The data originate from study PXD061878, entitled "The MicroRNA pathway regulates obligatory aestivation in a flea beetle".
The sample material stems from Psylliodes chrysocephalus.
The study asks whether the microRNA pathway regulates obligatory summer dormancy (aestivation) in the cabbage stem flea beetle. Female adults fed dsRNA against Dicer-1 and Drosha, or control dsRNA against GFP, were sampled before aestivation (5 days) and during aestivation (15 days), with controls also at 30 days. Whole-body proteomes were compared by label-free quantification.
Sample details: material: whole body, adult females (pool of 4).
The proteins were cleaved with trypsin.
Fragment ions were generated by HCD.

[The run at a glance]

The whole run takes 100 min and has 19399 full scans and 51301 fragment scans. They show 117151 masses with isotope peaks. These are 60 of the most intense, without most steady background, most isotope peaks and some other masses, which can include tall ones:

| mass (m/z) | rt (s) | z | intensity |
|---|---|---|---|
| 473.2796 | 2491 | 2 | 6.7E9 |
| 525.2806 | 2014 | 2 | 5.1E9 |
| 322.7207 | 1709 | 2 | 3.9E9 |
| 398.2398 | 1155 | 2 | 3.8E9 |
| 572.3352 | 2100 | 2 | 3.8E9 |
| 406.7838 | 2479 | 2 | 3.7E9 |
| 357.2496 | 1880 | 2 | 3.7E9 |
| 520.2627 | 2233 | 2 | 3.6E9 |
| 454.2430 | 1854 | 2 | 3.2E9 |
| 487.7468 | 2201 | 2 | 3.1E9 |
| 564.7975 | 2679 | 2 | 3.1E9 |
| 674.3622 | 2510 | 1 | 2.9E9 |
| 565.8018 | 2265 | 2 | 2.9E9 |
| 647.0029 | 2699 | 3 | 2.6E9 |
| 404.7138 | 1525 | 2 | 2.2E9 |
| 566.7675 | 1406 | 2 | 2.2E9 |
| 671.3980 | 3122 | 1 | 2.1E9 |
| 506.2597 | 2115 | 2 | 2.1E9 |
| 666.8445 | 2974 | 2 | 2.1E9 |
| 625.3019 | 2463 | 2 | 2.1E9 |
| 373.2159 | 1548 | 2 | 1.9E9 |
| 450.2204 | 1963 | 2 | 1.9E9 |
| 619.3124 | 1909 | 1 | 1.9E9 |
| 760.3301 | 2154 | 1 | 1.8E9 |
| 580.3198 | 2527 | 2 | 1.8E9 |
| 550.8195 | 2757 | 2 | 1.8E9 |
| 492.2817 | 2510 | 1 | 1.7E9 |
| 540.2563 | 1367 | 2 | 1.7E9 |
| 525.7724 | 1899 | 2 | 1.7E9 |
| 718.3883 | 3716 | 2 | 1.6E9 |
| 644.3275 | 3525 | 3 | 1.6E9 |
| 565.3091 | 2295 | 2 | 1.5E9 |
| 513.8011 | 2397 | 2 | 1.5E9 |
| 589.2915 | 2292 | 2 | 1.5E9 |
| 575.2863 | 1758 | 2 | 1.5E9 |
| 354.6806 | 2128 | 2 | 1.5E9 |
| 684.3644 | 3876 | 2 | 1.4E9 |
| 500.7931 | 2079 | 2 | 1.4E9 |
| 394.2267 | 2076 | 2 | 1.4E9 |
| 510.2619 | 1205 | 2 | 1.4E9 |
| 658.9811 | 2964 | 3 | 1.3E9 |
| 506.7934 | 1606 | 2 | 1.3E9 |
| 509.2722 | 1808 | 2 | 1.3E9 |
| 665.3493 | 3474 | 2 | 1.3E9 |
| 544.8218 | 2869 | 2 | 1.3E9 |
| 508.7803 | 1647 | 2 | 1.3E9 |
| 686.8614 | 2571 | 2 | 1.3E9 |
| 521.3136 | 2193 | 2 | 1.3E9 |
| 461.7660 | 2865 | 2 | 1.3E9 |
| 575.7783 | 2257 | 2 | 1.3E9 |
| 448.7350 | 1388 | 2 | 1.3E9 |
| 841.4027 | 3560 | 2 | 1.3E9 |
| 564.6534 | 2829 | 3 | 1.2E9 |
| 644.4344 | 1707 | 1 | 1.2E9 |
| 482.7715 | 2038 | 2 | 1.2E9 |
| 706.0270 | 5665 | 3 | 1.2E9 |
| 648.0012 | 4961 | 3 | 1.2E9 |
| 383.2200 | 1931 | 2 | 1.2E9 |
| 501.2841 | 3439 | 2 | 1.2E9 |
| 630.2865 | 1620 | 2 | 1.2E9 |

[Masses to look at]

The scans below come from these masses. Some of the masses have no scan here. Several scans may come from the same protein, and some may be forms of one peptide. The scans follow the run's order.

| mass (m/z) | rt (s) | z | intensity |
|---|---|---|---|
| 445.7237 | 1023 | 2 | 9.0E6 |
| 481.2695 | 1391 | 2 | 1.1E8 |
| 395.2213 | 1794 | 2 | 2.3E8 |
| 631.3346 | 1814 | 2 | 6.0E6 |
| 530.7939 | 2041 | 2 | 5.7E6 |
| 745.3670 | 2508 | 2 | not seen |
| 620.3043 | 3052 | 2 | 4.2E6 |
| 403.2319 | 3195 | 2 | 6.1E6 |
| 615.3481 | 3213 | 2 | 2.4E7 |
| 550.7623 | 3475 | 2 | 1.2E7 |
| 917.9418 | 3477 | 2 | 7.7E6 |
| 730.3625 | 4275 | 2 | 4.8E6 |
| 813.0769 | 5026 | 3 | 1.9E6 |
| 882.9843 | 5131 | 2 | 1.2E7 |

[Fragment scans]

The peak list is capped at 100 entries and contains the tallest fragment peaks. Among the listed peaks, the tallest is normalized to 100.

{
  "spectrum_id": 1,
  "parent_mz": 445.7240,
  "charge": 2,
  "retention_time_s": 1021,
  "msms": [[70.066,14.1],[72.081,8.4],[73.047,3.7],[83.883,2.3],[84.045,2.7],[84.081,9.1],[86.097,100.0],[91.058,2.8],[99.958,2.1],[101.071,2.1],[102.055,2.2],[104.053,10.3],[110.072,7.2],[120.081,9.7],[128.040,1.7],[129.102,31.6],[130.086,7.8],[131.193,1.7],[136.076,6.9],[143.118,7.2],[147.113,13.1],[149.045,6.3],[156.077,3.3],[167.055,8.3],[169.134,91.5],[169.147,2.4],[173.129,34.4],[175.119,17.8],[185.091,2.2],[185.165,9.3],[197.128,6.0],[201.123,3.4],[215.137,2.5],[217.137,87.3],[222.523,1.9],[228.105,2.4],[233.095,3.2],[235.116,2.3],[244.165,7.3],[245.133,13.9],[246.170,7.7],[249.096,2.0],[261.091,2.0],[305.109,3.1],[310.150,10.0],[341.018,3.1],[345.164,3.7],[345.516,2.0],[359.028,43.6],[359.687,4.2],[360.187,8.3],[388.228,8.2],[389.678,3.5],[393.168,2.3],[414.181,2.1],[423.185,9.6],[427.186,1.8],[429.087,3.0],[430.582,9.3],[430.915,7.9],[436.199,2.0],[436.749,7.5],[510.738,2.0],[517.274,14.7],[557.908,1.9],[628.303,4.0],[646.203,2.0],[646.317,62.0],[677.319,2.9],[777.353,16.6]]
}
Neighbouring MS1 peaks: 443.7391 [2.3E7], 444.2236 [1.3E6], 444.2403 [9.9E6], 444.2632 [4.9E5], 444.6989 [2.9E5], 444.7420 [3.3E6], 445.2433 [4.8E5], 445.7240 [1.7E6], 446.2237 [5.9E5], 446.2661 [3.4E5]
Peak identities: {"175.12": "y1 +R", "388.23": "y3 +NV", "517.27": "y4 +E", "646.32": "y5 +E", "777.35": "y6 +M", "245.13": "b2 +LM", "628.30": "y5-H2O", "217.14": "a2", "233.10": "internal ME-CO", "261.09": "internal ME", "72.08": "imm. V", "84.05": "imm. E-H2O", "86.10": "imm. L/I", "102.06": "imm. E", "104.05": "imm. M"}
Suggested sequence: LMEENVR
Probability correct: 80%
Other possibilities: another sequence or form (20%)
Protein: Elongation factor 1-delta (PSYICH_LOCUS4409, A0A9P0CMZ4), if the peptide is right

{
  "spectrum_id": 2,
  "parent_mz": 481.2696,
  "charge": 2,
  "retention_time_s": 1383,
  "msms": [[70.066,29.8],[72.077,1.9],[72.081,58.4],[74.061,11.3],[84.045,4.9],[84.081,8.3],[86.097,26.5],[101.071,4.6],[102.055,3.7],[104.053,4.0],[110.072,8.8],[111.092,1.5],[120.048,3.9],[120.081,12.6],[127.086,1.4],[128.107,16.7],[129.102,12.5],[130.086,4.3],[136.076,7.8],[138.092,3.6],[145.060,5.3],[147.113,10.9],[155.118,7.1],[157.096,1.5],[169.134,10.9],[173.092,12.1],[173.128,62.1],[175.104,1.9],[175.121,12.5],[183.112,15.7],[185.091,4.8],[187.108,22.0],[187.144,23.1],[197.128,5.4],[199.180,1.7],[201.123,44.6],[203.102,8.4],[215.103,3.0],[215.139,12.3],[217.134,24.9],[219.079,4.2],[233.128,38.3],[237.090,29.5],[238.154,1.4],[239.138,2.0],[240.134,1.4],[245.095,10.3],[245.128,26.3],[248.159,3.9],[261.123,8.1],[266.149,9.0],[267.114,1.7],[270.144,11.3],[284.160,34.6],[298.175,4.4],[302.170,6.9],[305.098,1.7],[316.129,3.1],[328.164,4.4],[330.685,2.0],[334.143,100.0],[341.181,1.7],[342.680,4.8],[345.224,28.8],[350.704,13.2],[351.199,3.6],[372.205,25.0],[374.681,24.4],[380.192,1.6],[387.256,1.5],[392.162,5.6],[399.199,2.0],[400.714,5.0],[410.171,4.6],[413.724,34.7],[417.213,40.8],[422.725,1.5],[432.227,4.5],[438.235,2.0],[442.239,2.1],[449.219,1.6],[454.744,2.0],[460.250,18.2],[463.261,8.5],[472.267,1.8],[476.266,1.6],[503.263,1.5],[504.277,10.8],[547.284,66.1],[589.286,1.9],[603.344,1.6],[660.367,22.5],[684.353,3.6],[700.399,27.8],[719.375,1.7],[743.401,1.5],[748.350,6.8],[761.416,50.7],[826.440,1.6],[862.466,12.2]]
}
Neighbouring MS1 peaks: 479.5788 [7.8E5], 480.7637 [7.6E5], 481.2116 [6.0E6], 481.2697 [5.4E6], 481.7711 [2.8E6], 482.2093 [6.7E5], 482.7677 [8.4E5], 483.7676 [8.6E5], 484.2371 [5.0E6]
Peak identities: none
Suggested sequence: unidentified

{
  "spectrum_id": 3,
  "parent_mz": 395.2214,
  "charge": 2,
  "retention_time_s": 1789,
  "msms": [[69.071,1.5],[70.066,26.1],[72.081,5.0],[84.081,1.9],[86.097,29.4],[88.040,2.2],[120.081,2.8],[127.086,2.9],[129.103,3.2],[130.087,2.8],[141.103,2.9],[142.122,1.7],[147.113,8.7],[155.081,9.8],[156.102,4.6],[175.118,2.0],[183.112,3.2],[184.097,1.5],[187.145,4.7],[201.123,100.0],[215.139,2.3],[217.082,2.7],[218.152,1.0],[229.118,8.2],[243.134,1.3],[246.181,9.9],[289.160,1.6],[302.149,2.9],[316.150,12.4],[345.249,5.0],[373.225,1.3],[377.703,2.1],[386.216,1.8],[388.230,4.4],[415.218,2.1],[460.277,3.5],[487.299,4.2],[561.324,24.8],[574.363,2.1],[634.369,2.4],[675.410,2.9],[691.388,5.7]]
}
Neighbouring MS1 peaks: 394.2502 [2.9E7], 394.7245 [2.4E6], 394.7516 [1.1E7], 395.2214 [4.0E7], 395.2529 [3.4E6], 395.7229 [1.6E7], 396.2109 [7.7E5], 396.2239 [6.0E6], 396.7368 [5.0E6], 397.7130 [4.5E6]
Peak identities: {"147.11": "y1 +K", "218.15": "y2 +A", "460.28": "y4 +LE", "201.12": "b2 +LS", "129.10": "y1-H2O", "130.09": "y1-NH3", "183.11": "b2-H2O", "386.22": "prec-H2O++", "215.14": "internal EL-CO", "217.08": "internal SE", "243.13": "internal EL", "84.08": "imm. K-NH3", "86.10": "imm. L/I"}
Suggested sequence: LSELEAK
Probability correct: 20%
Other possibilities: SLEEIAK (15%); another sequence or form (65%)
The evidence is split between these peptides.

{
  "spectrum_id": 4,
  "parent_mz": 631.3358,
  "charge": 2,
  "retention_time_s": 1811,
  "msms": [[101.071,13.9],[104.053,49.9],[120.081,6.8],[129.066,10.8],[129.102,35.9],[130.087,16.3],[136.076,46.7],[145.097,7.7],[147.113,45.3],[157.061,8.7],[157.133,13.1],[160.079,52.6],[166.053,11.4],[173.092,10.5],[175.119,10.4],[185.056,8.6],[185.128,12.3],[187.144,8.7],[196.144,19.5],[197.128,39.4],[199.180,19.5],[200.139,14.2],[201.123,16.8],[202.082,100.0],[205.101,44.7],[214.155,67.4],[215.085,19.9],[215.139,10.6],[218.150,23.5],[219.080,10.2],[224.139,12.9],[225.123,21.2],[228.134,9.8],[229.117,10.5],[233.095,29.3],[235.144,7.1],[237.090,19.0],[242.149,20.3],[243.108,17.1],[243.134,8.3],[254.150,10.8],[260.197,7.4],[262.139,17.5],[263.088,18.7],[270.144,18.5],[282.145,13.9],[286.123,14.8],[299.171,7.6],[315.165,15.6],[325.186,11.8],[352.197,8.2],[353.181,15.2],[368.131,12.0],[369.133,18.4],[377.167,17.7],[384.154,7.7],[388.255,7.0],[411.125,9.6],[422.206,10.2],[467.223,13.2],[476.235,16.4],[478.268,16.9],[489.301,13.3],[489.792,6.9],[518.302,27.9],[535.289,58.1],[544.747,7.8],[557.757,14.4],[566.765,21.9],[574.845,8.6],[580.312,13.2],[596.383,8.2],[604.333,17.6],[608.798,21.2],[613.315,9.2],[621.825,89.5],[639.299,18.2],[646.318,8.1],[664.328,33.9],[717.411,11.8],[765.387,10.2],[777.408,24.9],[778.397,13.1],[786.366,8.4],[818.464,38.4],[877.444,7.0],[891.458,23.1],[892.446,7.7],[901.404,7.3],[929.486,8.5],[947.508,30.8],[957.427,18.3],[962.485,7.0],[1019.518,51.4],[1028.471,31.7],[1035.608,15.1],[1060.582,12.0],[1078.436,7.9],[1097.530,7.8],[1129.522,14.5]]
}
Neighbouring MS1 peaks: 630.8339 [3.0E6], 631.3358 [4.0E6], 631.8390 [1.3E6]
Peak identities: {"147.11": "y1 +K", "260.20": "y2 +I", "388.26": "y4 +GA", "489.30": "y5 +T", "604.33": "y6 +D", "717.41": "y7 +I", "818.46": "y8 +T", "947.51": "y9 +E", "1060.58": "y10 +I", "202.08": "b2 +SN", "315.17": "b3 +I", "129.10": "y1-H2O", "130.09": "y1-NH3", "929.49": "y9-H2O", "185.06": "b2-NH3", "1097.53": "b11-H2O"}
Suggested sequence: SNIETIDTGAIK
Probability correct: 99%
Other possibilities: nothing close
Protein: Elongation factor 1-delta (PSYICH_LOCUS4409, A0A9P0CMZ4)
Probably mixed in: QLGANLEGPYAK/2 at m/z 630.83, with y2 218.15, b2 242.15, b3 299.17, y4 478.27, y5 535.29, y6 664.33, y7 777.41, y8 891.46, y10 1019.52

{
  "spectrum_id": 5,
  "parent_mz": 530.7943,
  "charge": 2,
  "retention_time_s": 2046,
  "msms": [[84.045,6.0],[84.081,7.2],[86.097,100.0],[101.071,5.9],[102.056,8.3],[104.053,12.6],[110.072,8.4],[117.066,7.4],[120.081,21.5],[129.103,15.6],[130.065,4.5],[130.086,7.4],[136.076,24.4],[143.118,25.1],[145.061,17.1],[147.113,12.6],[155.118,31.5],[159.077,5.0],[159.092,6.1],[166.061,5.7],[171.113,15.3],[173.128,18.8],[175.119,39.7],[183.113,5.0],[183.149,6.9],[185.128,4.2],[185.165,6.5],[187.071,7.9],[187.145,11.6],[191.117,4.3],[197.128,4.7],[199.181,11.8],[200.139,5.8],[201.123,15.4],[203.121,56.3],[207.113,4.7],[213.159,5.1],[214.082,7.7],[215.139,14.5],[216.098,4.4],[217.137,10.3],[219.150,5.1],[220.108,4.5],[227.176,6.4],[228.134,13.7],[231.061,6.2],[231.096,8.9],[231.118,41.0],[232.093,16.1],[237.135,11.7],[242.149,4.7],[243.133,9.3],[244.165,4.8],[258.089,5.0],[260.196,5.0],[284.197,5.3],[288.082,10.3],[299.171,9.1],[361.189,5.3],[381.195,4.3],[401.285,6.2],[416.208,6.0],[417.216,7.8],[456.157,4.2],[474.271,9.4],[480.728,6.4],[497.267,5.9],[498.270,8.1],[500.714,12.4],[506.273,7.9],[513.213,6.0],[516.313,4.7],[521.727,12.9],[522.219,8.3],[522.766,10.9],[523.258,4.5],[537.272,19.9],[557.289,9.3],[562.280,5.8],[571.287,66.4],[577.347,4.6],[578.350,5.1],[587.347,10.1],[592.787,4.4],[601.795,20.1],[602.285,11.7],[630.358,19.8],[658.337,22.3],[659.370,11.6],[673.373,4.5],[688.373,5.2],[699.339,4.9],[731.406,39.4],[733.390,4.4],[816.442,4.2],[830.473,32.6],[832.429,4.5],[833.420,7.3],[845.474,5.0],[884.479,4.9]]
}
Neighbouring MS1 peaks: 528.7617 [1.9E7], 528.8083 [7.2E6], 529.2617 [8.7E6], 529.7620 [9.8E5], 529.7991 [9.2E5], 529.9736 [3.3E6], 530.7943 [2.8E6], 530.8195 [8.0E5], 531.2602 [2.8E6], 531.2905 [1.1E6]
Peak identities: {"175.12": "y1 +R", "474.27": "y4 +LAD", "630.36": "y6 +GV", "731.41": "y7 +T", "830.47": "y8 +V", "231.12": "b2 +VM", "203.12": "a2", "284.20": "internal VLA", "86.10": "imm. L/I", "104.05": "imm. M"}
Suggested sequence: VMVTGVLADR
Probability correct: 99%
Other possibilities: nothing close
Protein: phospholipase A2 (PSYICH_LOCUS9535, A0A9P0CXK7)

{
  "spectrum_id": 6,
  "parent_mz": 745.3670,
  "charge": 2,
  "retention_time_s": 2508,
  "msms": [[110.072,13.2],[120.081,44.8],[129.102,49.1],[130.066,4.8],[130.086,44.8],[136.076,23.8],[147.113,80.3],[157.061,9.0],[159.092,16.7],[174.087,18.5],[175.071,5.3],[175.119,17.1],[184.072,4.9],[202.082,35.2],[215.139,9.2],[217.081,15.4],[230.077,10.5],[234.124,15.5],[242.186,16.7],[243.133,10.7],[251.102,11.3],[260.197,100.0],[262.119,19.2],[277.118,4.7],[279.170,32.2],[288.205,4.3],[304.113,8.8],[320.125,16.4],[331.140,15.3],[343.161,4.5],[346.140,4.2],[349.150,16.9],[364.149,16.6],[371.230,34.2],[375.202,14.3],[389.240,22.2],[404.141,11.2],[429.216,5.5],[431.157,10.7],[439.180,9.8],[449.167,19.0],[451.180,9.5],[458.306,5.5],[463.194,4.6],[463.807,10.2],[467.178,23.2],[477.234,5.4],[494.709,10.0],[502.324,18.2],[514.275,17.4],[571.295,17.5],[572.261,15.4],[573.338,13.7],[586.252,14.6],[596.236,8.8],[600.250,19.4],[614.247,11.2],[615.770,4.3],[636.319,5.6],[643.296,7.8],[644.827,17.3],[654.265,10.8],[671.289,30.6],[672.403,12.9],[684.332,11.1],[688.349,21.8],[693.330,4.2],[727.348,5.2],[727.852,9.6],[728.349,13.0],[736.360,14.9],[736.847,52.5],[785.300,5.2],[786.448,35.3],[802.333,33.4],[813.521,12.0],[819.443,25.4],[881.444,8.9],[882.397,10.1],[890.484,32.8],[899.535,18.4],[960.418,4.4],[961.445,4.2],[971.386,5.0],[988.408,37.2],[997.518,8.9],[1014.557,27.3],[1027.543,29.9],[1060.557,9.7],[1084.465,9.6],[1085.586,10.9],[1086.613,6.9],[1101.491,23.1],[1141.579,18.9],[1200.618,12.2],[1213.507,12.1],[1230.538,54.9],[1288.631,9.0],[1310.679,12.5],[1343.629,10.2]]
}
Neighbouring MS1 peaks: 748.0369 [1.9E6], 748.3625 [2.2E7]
Peak identities: {"175.12": "y1 +R", "288.21": "y2 +I", "458.31": "y4 +AV", "573.34": "y5 +D", "672.40": "y6 +V", "786.45": "y7 +N", "899.54": "y8 +I", "1014.56": "y9 +D", "1085.59": "y10 +A", "1200.62": "y11 +D", "175.07": "b2 +SS", "404.14": "b4 +ND", "997.52": "y9-NH3", "157.06": "b2-H2O", "1084.47": "b11-H2O", "736.36": "prec-NH3++"}
Suggested sequence: SSNDADINVDAVIR selected as M+1
Probability correct: 90%
Other possibilities: nothing close
Protein: Division abnormally delayed protein (PSYICH_LOCUS6012, A0A9P0CMA2)

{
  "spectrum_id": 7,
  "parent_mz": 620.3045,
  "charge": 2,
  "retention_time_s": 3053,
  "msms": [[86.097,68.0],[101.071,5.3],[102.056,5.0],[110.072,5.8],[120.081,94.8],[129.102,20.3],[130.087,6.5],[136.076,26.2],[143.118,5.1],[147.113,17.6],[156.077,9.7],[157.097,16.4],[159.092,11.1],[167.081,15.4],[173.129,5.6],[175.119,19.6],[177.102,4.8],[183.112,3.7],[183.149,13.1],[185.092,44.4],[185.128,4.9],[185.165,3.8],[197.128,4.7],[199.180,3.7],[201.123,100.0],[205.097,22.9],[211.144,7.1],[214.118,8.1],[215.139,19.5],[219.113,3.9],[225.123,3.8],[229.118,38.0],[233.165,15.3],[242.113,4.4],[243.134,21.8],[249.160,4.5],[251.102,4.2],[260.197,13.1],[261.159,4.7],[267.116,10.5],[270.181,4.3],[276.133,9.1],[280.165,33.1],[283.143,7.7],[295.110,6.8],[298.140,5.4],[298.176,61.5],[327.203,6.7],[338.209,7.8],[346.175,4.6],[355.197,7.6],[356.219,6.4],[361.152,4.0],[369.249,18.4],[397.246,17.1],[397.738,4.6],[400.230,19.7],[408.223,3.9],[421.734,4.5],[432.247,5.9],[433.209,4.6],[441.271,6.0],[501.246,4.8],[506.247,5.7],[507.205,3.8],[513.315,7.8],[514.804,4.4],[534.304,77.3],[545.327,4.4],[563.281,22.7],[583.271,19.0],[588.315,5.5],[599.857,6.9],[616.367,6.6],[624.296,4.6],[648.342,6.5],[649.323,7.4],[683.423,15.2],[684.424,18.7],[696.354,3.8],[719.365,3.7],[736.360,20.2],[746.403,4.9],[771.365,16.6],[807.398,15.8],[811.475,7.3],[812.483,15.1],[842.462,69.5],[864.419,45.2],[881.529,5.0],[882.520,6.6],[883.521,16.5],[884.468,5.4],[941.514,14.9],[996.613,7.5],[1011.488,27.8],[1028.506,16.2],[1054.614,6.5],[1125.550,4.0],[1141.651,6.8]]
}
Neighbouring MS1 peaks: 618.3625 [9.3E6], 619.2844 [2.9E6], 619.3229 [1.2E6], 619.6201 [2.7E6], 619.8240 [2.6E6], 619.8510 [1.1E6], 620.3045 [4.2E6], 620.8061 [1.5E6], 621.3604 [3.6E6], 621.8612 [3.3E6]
Peak identities: {"175.12": "y1 +R", "534.30": "y4 +PYV", "649.32": "y5 +D", "736.36": "y6 +S", "807.40": "y7 +A", "864.42": "y8 +G", "1011.49": "y9 +F", "506.25": "y9++", "229.12": "b2 +DI", "433.21": "b4 +FG", "201.12": "a2", "276.13": "internal FGA", "86.10": "imm. L/I", "120.08": "imm. F", "136.08": "imm. Y"}
Suggested sequence: DIFGASDPYVR
Probability correct: 99%
Other possibilities: nothing close
Protein: E3 ubiquitin-protein ligase (PSYICH_LOCUS8193, A0A9P0CWT4)
Probably mixed in: LPSGIFTDNFK/2 at m/z 619.82, with y1 147.11, b2 211.14, b3 298.18, b4 355.20, y3 408.22, y5 624.30, y6 771.37, y9 1028.51, y10 1125.55

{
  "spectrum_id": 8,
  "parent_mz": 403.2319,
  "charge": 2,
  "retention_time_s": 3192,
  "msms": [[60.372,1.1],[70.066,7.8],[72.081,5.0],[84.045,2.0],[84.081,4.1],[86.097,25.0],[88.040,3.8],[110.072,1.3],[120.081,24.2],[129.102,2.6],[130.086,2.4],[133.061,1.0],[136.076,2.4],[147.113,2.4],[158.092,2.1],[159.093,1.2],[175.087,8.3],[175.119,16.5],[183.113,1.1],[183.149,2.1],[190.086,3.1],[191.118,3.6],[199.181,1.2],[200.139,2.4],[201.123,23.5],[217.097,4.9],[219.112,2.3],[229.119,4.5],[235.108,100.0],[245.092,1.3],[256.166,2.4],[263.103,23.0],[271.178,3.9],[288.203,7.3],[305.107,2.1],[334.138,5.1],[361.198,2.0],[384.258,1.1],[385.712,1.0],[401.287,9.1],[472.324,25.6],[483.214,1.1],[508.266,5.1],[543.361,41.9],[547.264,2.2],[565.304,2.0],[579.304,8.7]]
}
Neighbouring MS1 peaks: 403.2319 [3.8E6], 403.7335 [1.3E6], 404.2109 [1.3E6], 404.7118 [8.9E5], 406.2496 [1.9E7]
Peak identities: {"175.12": "y1 +R", "288.20": "y2 +L", "401.29": "y3 +L", "472.32": "y4 +A", "543.36": "y5 +A", "263.10": "b2 +DF", "334.14": "b3 +A", "158.09": "y1-NH3", "271.18": "y2-NH3", "384.26": "y3-NH3", "245.09": "b2-H2O", "88.04": "a1", "235.11": "a2", "191.12": "internal FA-CO", "219.11": "internal FA", "256.17": "internal AAL", "86.10": "imm. L/I", "120.08": "imm. F"}
Suggested sequence: DFAALLR
Probability correct: 98%
Other possibilities: nothing close
Protein: Division abnormally delayed protein (PSYICH_LOCUS6012, A0A9P0CMA2)

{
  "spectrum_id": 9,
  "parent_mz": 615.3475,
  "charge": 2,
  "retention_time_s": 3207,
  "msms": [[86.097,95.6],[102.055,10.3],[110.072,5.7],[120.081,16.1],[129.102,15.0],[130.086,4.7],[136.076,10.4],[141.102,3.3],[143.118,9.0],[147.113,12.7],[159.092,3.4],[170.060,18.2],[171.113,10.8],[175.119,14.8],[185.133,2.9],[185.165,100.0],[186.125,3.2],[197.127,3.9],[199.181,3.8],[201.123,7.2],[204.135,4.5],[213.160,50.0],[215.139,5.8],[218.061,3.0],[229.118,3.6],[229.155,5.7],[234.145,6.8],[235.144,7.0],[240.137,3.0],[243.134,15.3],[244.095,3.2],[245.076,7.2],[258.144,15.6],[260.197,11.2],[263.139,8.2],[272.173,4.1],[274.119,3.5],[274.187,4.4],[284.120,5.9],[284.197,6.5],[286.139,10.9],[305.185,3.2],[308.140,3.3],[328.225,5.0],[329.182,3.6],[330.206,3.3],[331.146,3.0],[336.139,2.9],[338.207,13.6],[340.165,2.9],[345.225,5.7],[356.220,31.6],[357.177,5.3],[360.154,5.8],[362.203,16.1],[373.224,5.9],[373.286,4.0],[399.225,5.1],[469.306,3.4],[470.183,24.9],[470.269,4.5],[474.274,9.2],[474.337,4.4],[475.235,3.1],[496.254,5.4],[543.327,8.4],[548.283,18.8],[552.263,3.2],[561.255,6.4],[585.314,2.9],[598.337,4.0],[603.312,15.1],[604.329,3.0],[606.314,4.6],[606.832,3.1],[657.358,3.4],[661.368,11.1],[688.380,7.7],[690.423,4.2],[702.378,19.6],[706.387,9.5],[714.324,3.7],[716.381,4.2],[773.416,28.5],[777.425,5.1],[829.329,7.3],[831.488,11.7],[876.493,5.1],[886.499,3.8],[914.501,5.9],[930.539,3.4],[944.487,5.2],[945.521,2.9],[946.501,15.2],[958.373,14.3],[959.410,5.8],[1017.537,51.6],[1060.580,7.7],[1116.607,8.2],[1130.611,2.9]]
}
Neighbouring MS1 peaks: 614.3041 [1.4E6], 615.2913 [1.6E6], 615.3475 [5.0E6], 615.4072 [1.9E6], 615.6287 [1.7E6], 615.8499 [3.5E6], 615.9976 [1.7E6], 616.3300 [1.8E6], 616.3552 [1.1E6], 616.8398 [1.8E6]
Peak identities: {"147.11": "y1 +K", "234.15": "y2 +S", "305.19": "y3 +A", "362.20": "y4 +G", "548.28": "y5 +W", "661.37": "y6 +L", "946.50": "y9 +DGL", "1017.54": "y10 +A", "1116.61": "y11 +V", "213.16": "b2 +IV", "284.20": "b3 +A", "399.23": "b4 +D", "129.10": "y1-H2O", "130.09": "y1-NH3", "185.17": "a2", "606.83": "prec-NH3++", "143.12": "internal VA-CO", "171.11": "internal VA", "244.10": "internal ADG", "286.14": "internal VAD", "357.18": "internal ADGL", "86.10": "imm. L/I", "159.09": "imm. W"}
Suggested sequence: IVADGLLWGASK
Probability correct: 99%
Other possibilities: nothing close
Protein: Elongation factor 1-delta (PSYICH_LOCUS4409, A0A9P0CMZ4)

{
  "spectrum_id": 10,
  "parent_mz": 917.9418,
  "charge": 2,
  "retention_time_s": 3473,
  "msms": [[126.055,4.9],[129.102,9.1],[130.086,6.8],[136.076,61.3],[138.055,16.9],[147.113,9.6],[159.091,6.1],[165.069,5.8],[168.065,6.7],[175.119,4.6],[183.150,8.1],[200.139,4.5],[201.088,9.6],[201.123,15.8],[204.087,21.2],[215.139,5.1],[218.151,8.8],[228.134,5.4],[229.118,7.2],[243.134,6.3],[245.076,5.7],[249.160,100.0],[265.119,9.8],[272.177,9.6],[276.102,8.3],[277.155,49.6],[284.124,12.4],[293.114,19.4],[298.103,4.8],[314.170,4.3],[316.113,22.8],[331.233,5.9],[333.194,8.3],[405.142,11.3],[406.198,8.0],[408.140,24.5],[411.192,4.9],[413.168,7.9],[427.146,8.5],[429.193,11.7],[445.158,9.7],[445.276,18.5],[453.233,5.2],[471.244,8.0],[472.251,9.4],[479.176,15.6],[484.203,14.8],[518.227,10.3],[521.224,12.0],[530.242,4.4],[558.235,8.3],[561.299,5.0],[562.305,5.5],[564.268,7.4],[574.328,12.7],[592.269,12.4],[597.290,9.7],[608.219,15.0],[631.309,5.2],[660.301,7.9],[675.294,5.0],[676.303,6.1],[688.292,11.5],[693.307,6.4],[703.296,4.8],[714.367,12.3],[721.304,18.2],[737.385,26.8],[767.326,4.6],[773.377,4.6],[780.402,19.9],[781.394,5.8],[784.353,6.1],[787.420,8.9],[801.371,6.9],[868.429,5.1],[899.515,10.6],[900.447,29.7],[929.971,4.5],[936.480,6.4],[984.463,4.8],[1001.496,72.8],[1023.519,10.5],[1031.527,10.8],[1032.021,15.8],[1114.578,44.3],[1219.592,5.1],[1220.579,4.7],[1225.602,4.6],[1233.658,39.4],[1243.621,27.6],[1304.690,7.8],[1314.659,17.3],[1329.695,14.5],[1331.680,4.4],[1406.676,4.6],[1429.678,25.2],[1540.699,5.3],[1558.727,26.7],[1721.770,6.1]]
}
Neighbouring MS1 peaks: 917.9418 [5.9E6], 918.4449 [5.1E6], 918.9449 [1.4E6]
Peak identities: {"147.11": "y1 +K", "218.15": "y2 +A", "331.23": "y3 +L", "445.28": "y4 +N", "737.39": "y6 +YE", "900.45": "y7 +Y", "1001.50": "y8 +T", "1114.58": "y9 +I", "1243.62": "y10 +E", "1314.66": "y11 +A", "1429.68": "y12 +D", "1558.73": "y13 +E", "277.16": "b2 +IY", "406.20": "b3 +E", "521.22": "b4 +D", "721.30": "b6 +AE", "129.10": "y1-H2O", "130.09": "y1-NH3", "200.14": "y2-H2O", "201.12": "y2-NH3", "984.46": "y8-NH3", "1225.60": "y10-H2O", "703.30": "b6-H2O", "249.16": "a2", "693.31": "a6", "201.09": "internal AE", "215.14": "internal IT", "228.13": "internal NL", "243.13": "internal EI", "245.08": "internal ED", "265.12": "internal TY", "293.11": "internal YE", "298.10": "internal EDA-H2O", "314.17": "internal AEI", "316.11": "internal EDA", "408.14": "internal YED", "445.16": "internal EDAE", "479.18": "internal YEDA", "136.08": "imm. Y"}
Suggested sequence: IYEDAEITYYENLAK
Probability correct: 99%
Other possibilities: nothing close
Protein: Elongation factor 1-delta (PSYICH_LOCUS4409, A0A9P0CMZ4)

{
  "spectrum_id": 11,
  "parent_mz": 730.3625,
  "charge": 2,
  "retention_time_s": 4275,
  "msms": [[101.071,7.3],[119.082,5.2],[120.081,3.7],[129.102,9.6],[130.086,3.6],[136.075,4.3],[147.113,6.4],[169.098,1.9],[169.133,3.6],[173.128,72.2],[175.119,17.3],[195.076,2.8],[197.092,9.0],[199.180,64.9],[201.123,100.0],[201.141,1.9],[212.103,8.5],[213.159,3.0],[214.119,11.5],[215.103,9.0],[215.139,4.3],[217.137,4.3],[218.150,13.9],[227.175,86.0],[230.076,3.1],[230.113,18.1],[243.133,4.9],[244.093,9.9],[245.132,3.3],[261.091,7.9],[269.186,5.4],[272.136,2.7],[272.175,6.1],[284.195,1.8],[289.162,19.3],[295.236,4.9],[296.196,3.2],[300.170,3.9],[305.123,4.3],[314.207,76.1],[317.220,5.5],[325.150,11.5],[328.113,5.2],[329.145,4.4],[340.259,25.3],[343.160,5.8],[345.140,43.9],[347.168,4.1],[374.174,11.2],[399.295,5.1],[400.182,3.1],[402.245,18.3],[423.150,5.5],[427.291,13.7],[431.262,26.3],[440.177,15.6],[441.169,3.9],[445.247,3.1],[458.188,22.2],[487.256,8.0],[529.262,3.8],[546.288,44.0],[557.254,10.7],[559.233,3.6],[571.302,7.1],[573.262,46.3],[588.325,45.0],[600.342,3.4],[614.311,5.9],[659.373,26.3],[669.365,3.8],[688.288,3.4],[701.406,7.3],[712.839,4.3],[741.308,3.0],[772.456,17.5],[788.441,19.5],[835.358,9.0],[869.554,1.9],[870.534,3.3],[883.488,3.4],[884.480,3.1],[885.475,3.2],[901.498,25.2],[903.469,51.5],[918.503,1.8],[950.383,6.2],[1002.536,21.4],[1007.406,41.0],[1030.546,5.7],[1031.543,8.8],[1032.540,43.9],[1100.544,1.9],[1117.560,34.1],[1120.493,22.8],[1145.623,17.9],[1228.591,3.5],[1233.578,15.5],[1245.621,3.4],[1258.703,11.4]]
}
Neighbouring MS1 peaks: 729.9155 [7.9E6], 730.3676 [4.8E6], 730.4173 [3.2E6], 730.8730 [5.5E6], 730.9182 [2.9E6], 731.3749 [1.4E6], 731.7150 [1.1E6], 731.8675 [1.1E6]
Peak identities: {"175.12": "y1 +R", "289.16": "y2 +N", "402.25": "y3 +L", "588.33": "y4 +W", "701.41": "y5 +I", "788.44": "y6 +S", "903.47": "y7 +D", "1002.54": "y8 +V", "1117.56": "y9 +D", "1245.62": "y10 +Q", "215.10": "b2 +(+42.01)-AT", "343.16": "b3 +Q", "458.19": "b4 +D", "557.25": "b5 +V", "272.14": "y2-NH3", "571.30": "y4-NH3", "1100.54": "y9-NH3", "1228.59": "y10-NH3", "614.31": "y10-H2O++", "197.09": "b2-H2O", "325.15": "b3-H2O", "440.18": "b4-H2O", "741.31": "b7-H2O", "529.26": "a5", "345.14": "internal TQD", "101.07": "imm. Q"}
Suggested sequence: (+42.01)-ATQDVDSIWLNR
Probability correct: 99%
Other possibilities: nothing close
Protein: Elongation factor 1-delta (PSYICH_LOCUS4409, A0A9P0CMZ4)
Probably mixed in: ILLLGDFDPEGDR/2 at m/z 730.37, with b2 227.18, b3 340.26, y3 347.17, y5 573.26, y6 688.29, b7 772.46, y7 835.36, y8 950.38, y9 1007.41, y10 1120.49, y11 1233.58

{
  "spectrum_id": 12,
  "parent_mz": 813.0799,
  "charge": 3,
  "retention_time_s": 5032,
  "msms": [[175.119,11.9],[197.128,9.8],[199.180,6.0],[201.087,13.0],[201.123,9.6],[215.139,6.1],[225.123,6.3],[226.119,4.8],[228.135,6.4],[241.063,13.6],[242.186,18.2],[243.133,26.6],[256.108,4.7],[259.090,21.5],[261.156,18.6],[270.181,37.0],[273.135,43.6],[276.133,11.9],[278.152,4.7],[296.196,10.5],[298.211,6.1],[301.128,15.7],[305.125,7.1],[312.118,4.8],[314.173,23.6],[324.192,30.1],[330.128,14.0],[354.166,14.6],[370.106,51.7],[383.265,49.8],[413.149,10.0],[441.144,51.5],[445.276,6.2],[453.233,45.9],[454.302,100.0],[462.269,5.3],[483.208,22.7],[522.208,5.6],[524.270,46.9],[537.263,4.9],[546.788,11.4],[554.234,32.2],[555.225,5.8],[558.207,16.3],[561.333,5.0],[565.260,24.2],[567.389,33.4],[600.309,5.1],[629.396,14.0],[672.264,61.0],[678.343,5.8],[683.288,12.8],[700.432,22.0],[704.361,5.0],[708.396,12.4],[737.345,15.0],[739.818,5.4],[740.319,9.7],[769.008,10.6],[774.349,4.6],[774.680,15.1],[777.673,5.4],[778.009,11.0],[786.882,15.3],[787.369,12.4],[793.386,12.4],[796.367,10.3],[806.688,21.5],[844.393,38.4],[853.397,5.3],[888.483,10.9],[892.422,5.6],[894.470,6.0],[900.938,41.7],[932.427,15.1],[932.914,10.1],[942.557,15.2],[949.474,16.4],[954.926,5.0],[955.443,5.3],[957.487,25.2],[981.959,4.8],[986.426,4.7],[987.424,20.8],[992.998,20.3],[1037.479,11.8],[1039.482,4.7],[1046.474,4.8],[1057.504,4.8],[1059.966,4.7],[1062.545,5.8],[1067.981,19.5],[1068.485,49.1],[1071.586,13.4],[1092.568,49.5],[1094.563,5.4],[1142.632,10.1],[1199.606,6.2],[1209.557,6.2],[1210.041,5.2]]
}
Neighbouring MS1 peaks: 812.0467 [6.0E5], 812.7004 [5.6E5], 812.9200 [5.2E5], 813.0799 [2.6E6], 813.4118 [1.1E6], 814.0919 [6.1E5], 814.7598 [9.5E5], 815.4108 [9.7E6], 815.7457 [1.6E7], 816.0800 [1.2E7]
Peak identities: {"261.16": "y2 +NK", "537.26": "y4 +FE", "949.47": "y8", "1062.55": "y9 +I", "1199.61": "y10 +H", "600.31": "y10++", "737.35": "y12++ +NC(+57.02)", "786.88": "y13++ +V", "844.39": "y14++ +D", "900.94": "y15++ +I", "957.49": "y16++ +L", "993.00": "y17++ +A", "1057.50": "y18++ +E", "324.19": "b3 +(-17.03)-QVI", "453.23": "b4 +E", "524.27": "b5 +A", "892.42": "y15-NH3++", "793.39": "b14-NH3++", "296.20": "a3", "298.21": "internal ALI"}
Suggested sequence: (-17.03)-QVIEALIDVNC(+57.02)HINALNFENK
Probability correct: 99%
Other possibilities: nothing close
Protein: phospholipase A2 (PSYICH_LOCUS9535, A0A9P0CXK7)

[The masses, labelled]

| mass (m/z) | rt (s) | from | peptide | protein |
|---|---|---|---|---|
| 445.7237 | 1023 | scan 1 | LMEENVR (uncertain) | Elongation factor 1-delta (A0A9P0CMZ4), if the peptide is right |
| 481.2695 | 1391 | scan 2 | unknown | - |
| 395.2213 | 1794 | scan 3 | LSELEAK (only a guess) | - |
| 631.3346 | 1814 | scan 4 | SNIETIDTGAIK | Elongation factor 1-delta (A0A9P0CMZ4) |
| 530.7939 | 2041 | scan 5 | VMVTGVLADR | phospholipase A2 (A0A9P0CXK7) |
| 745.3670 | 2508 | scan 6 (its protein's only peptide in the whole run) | SSNDADINVDAVIR selected as M+1 | Division abnormally delayed protein (A0A9P0CMA2) (rests on one peptide) |
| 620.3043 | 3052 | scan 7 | DIFGASDPYVR | E3 ubiquitin-protein ligase (A0A9P0CWT4) |
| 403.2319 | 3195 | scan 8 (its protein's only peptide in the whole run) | DFAALLR | Division abnormally delayed protein (A0A9P0CMA2) (rests on one peptide) |
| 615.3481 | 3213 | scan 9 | IVADGLLWGASK | Elongation factor 1-delta (A0A9P0CMZ4) |
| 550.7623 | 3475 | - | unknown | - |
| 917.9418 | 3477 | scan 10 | IYEDAEITYYENLAK | Elongation factor 1-delta (A0A9P0CMZ4) |
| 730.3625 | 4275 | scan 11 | (+42.01)-ATQDVDSIWLNR | Elongation factor 1-delta (A0A9P0CMZ4) |
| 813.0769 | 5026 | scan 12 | (-17.03)-QVIEALIDVNC(+57.02)HINALNFENK | phospholipase A2 (A0A9P0CXK7) |
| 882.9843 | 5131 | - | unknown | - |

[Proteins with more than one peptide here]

- Scans 4, 9, 10 and 11: 4 peptides of Elongation factor 1-delta (PSYICH_LOCUS4409, A0A9P0CMZ4). These scans cover residues 2-13, 15-29, 55-66 and 193-204 of its 253 residues. Scan 1 may belong here too.
- Scans 5 and 12: 2 peptides of phospholipase A2 (PSYICH_LOCUS9535, A0A9P0CXK7). These scans cover residues 339-359 and 614-623 of its 836 residues.
- Scans 6 and 8: 2 peptides of Division abnormally delayed protein (PSYICH_LOCUS6012, A0A9P0CMA2). These scans cover residues 85-91 and 327-340 of its 611 residues.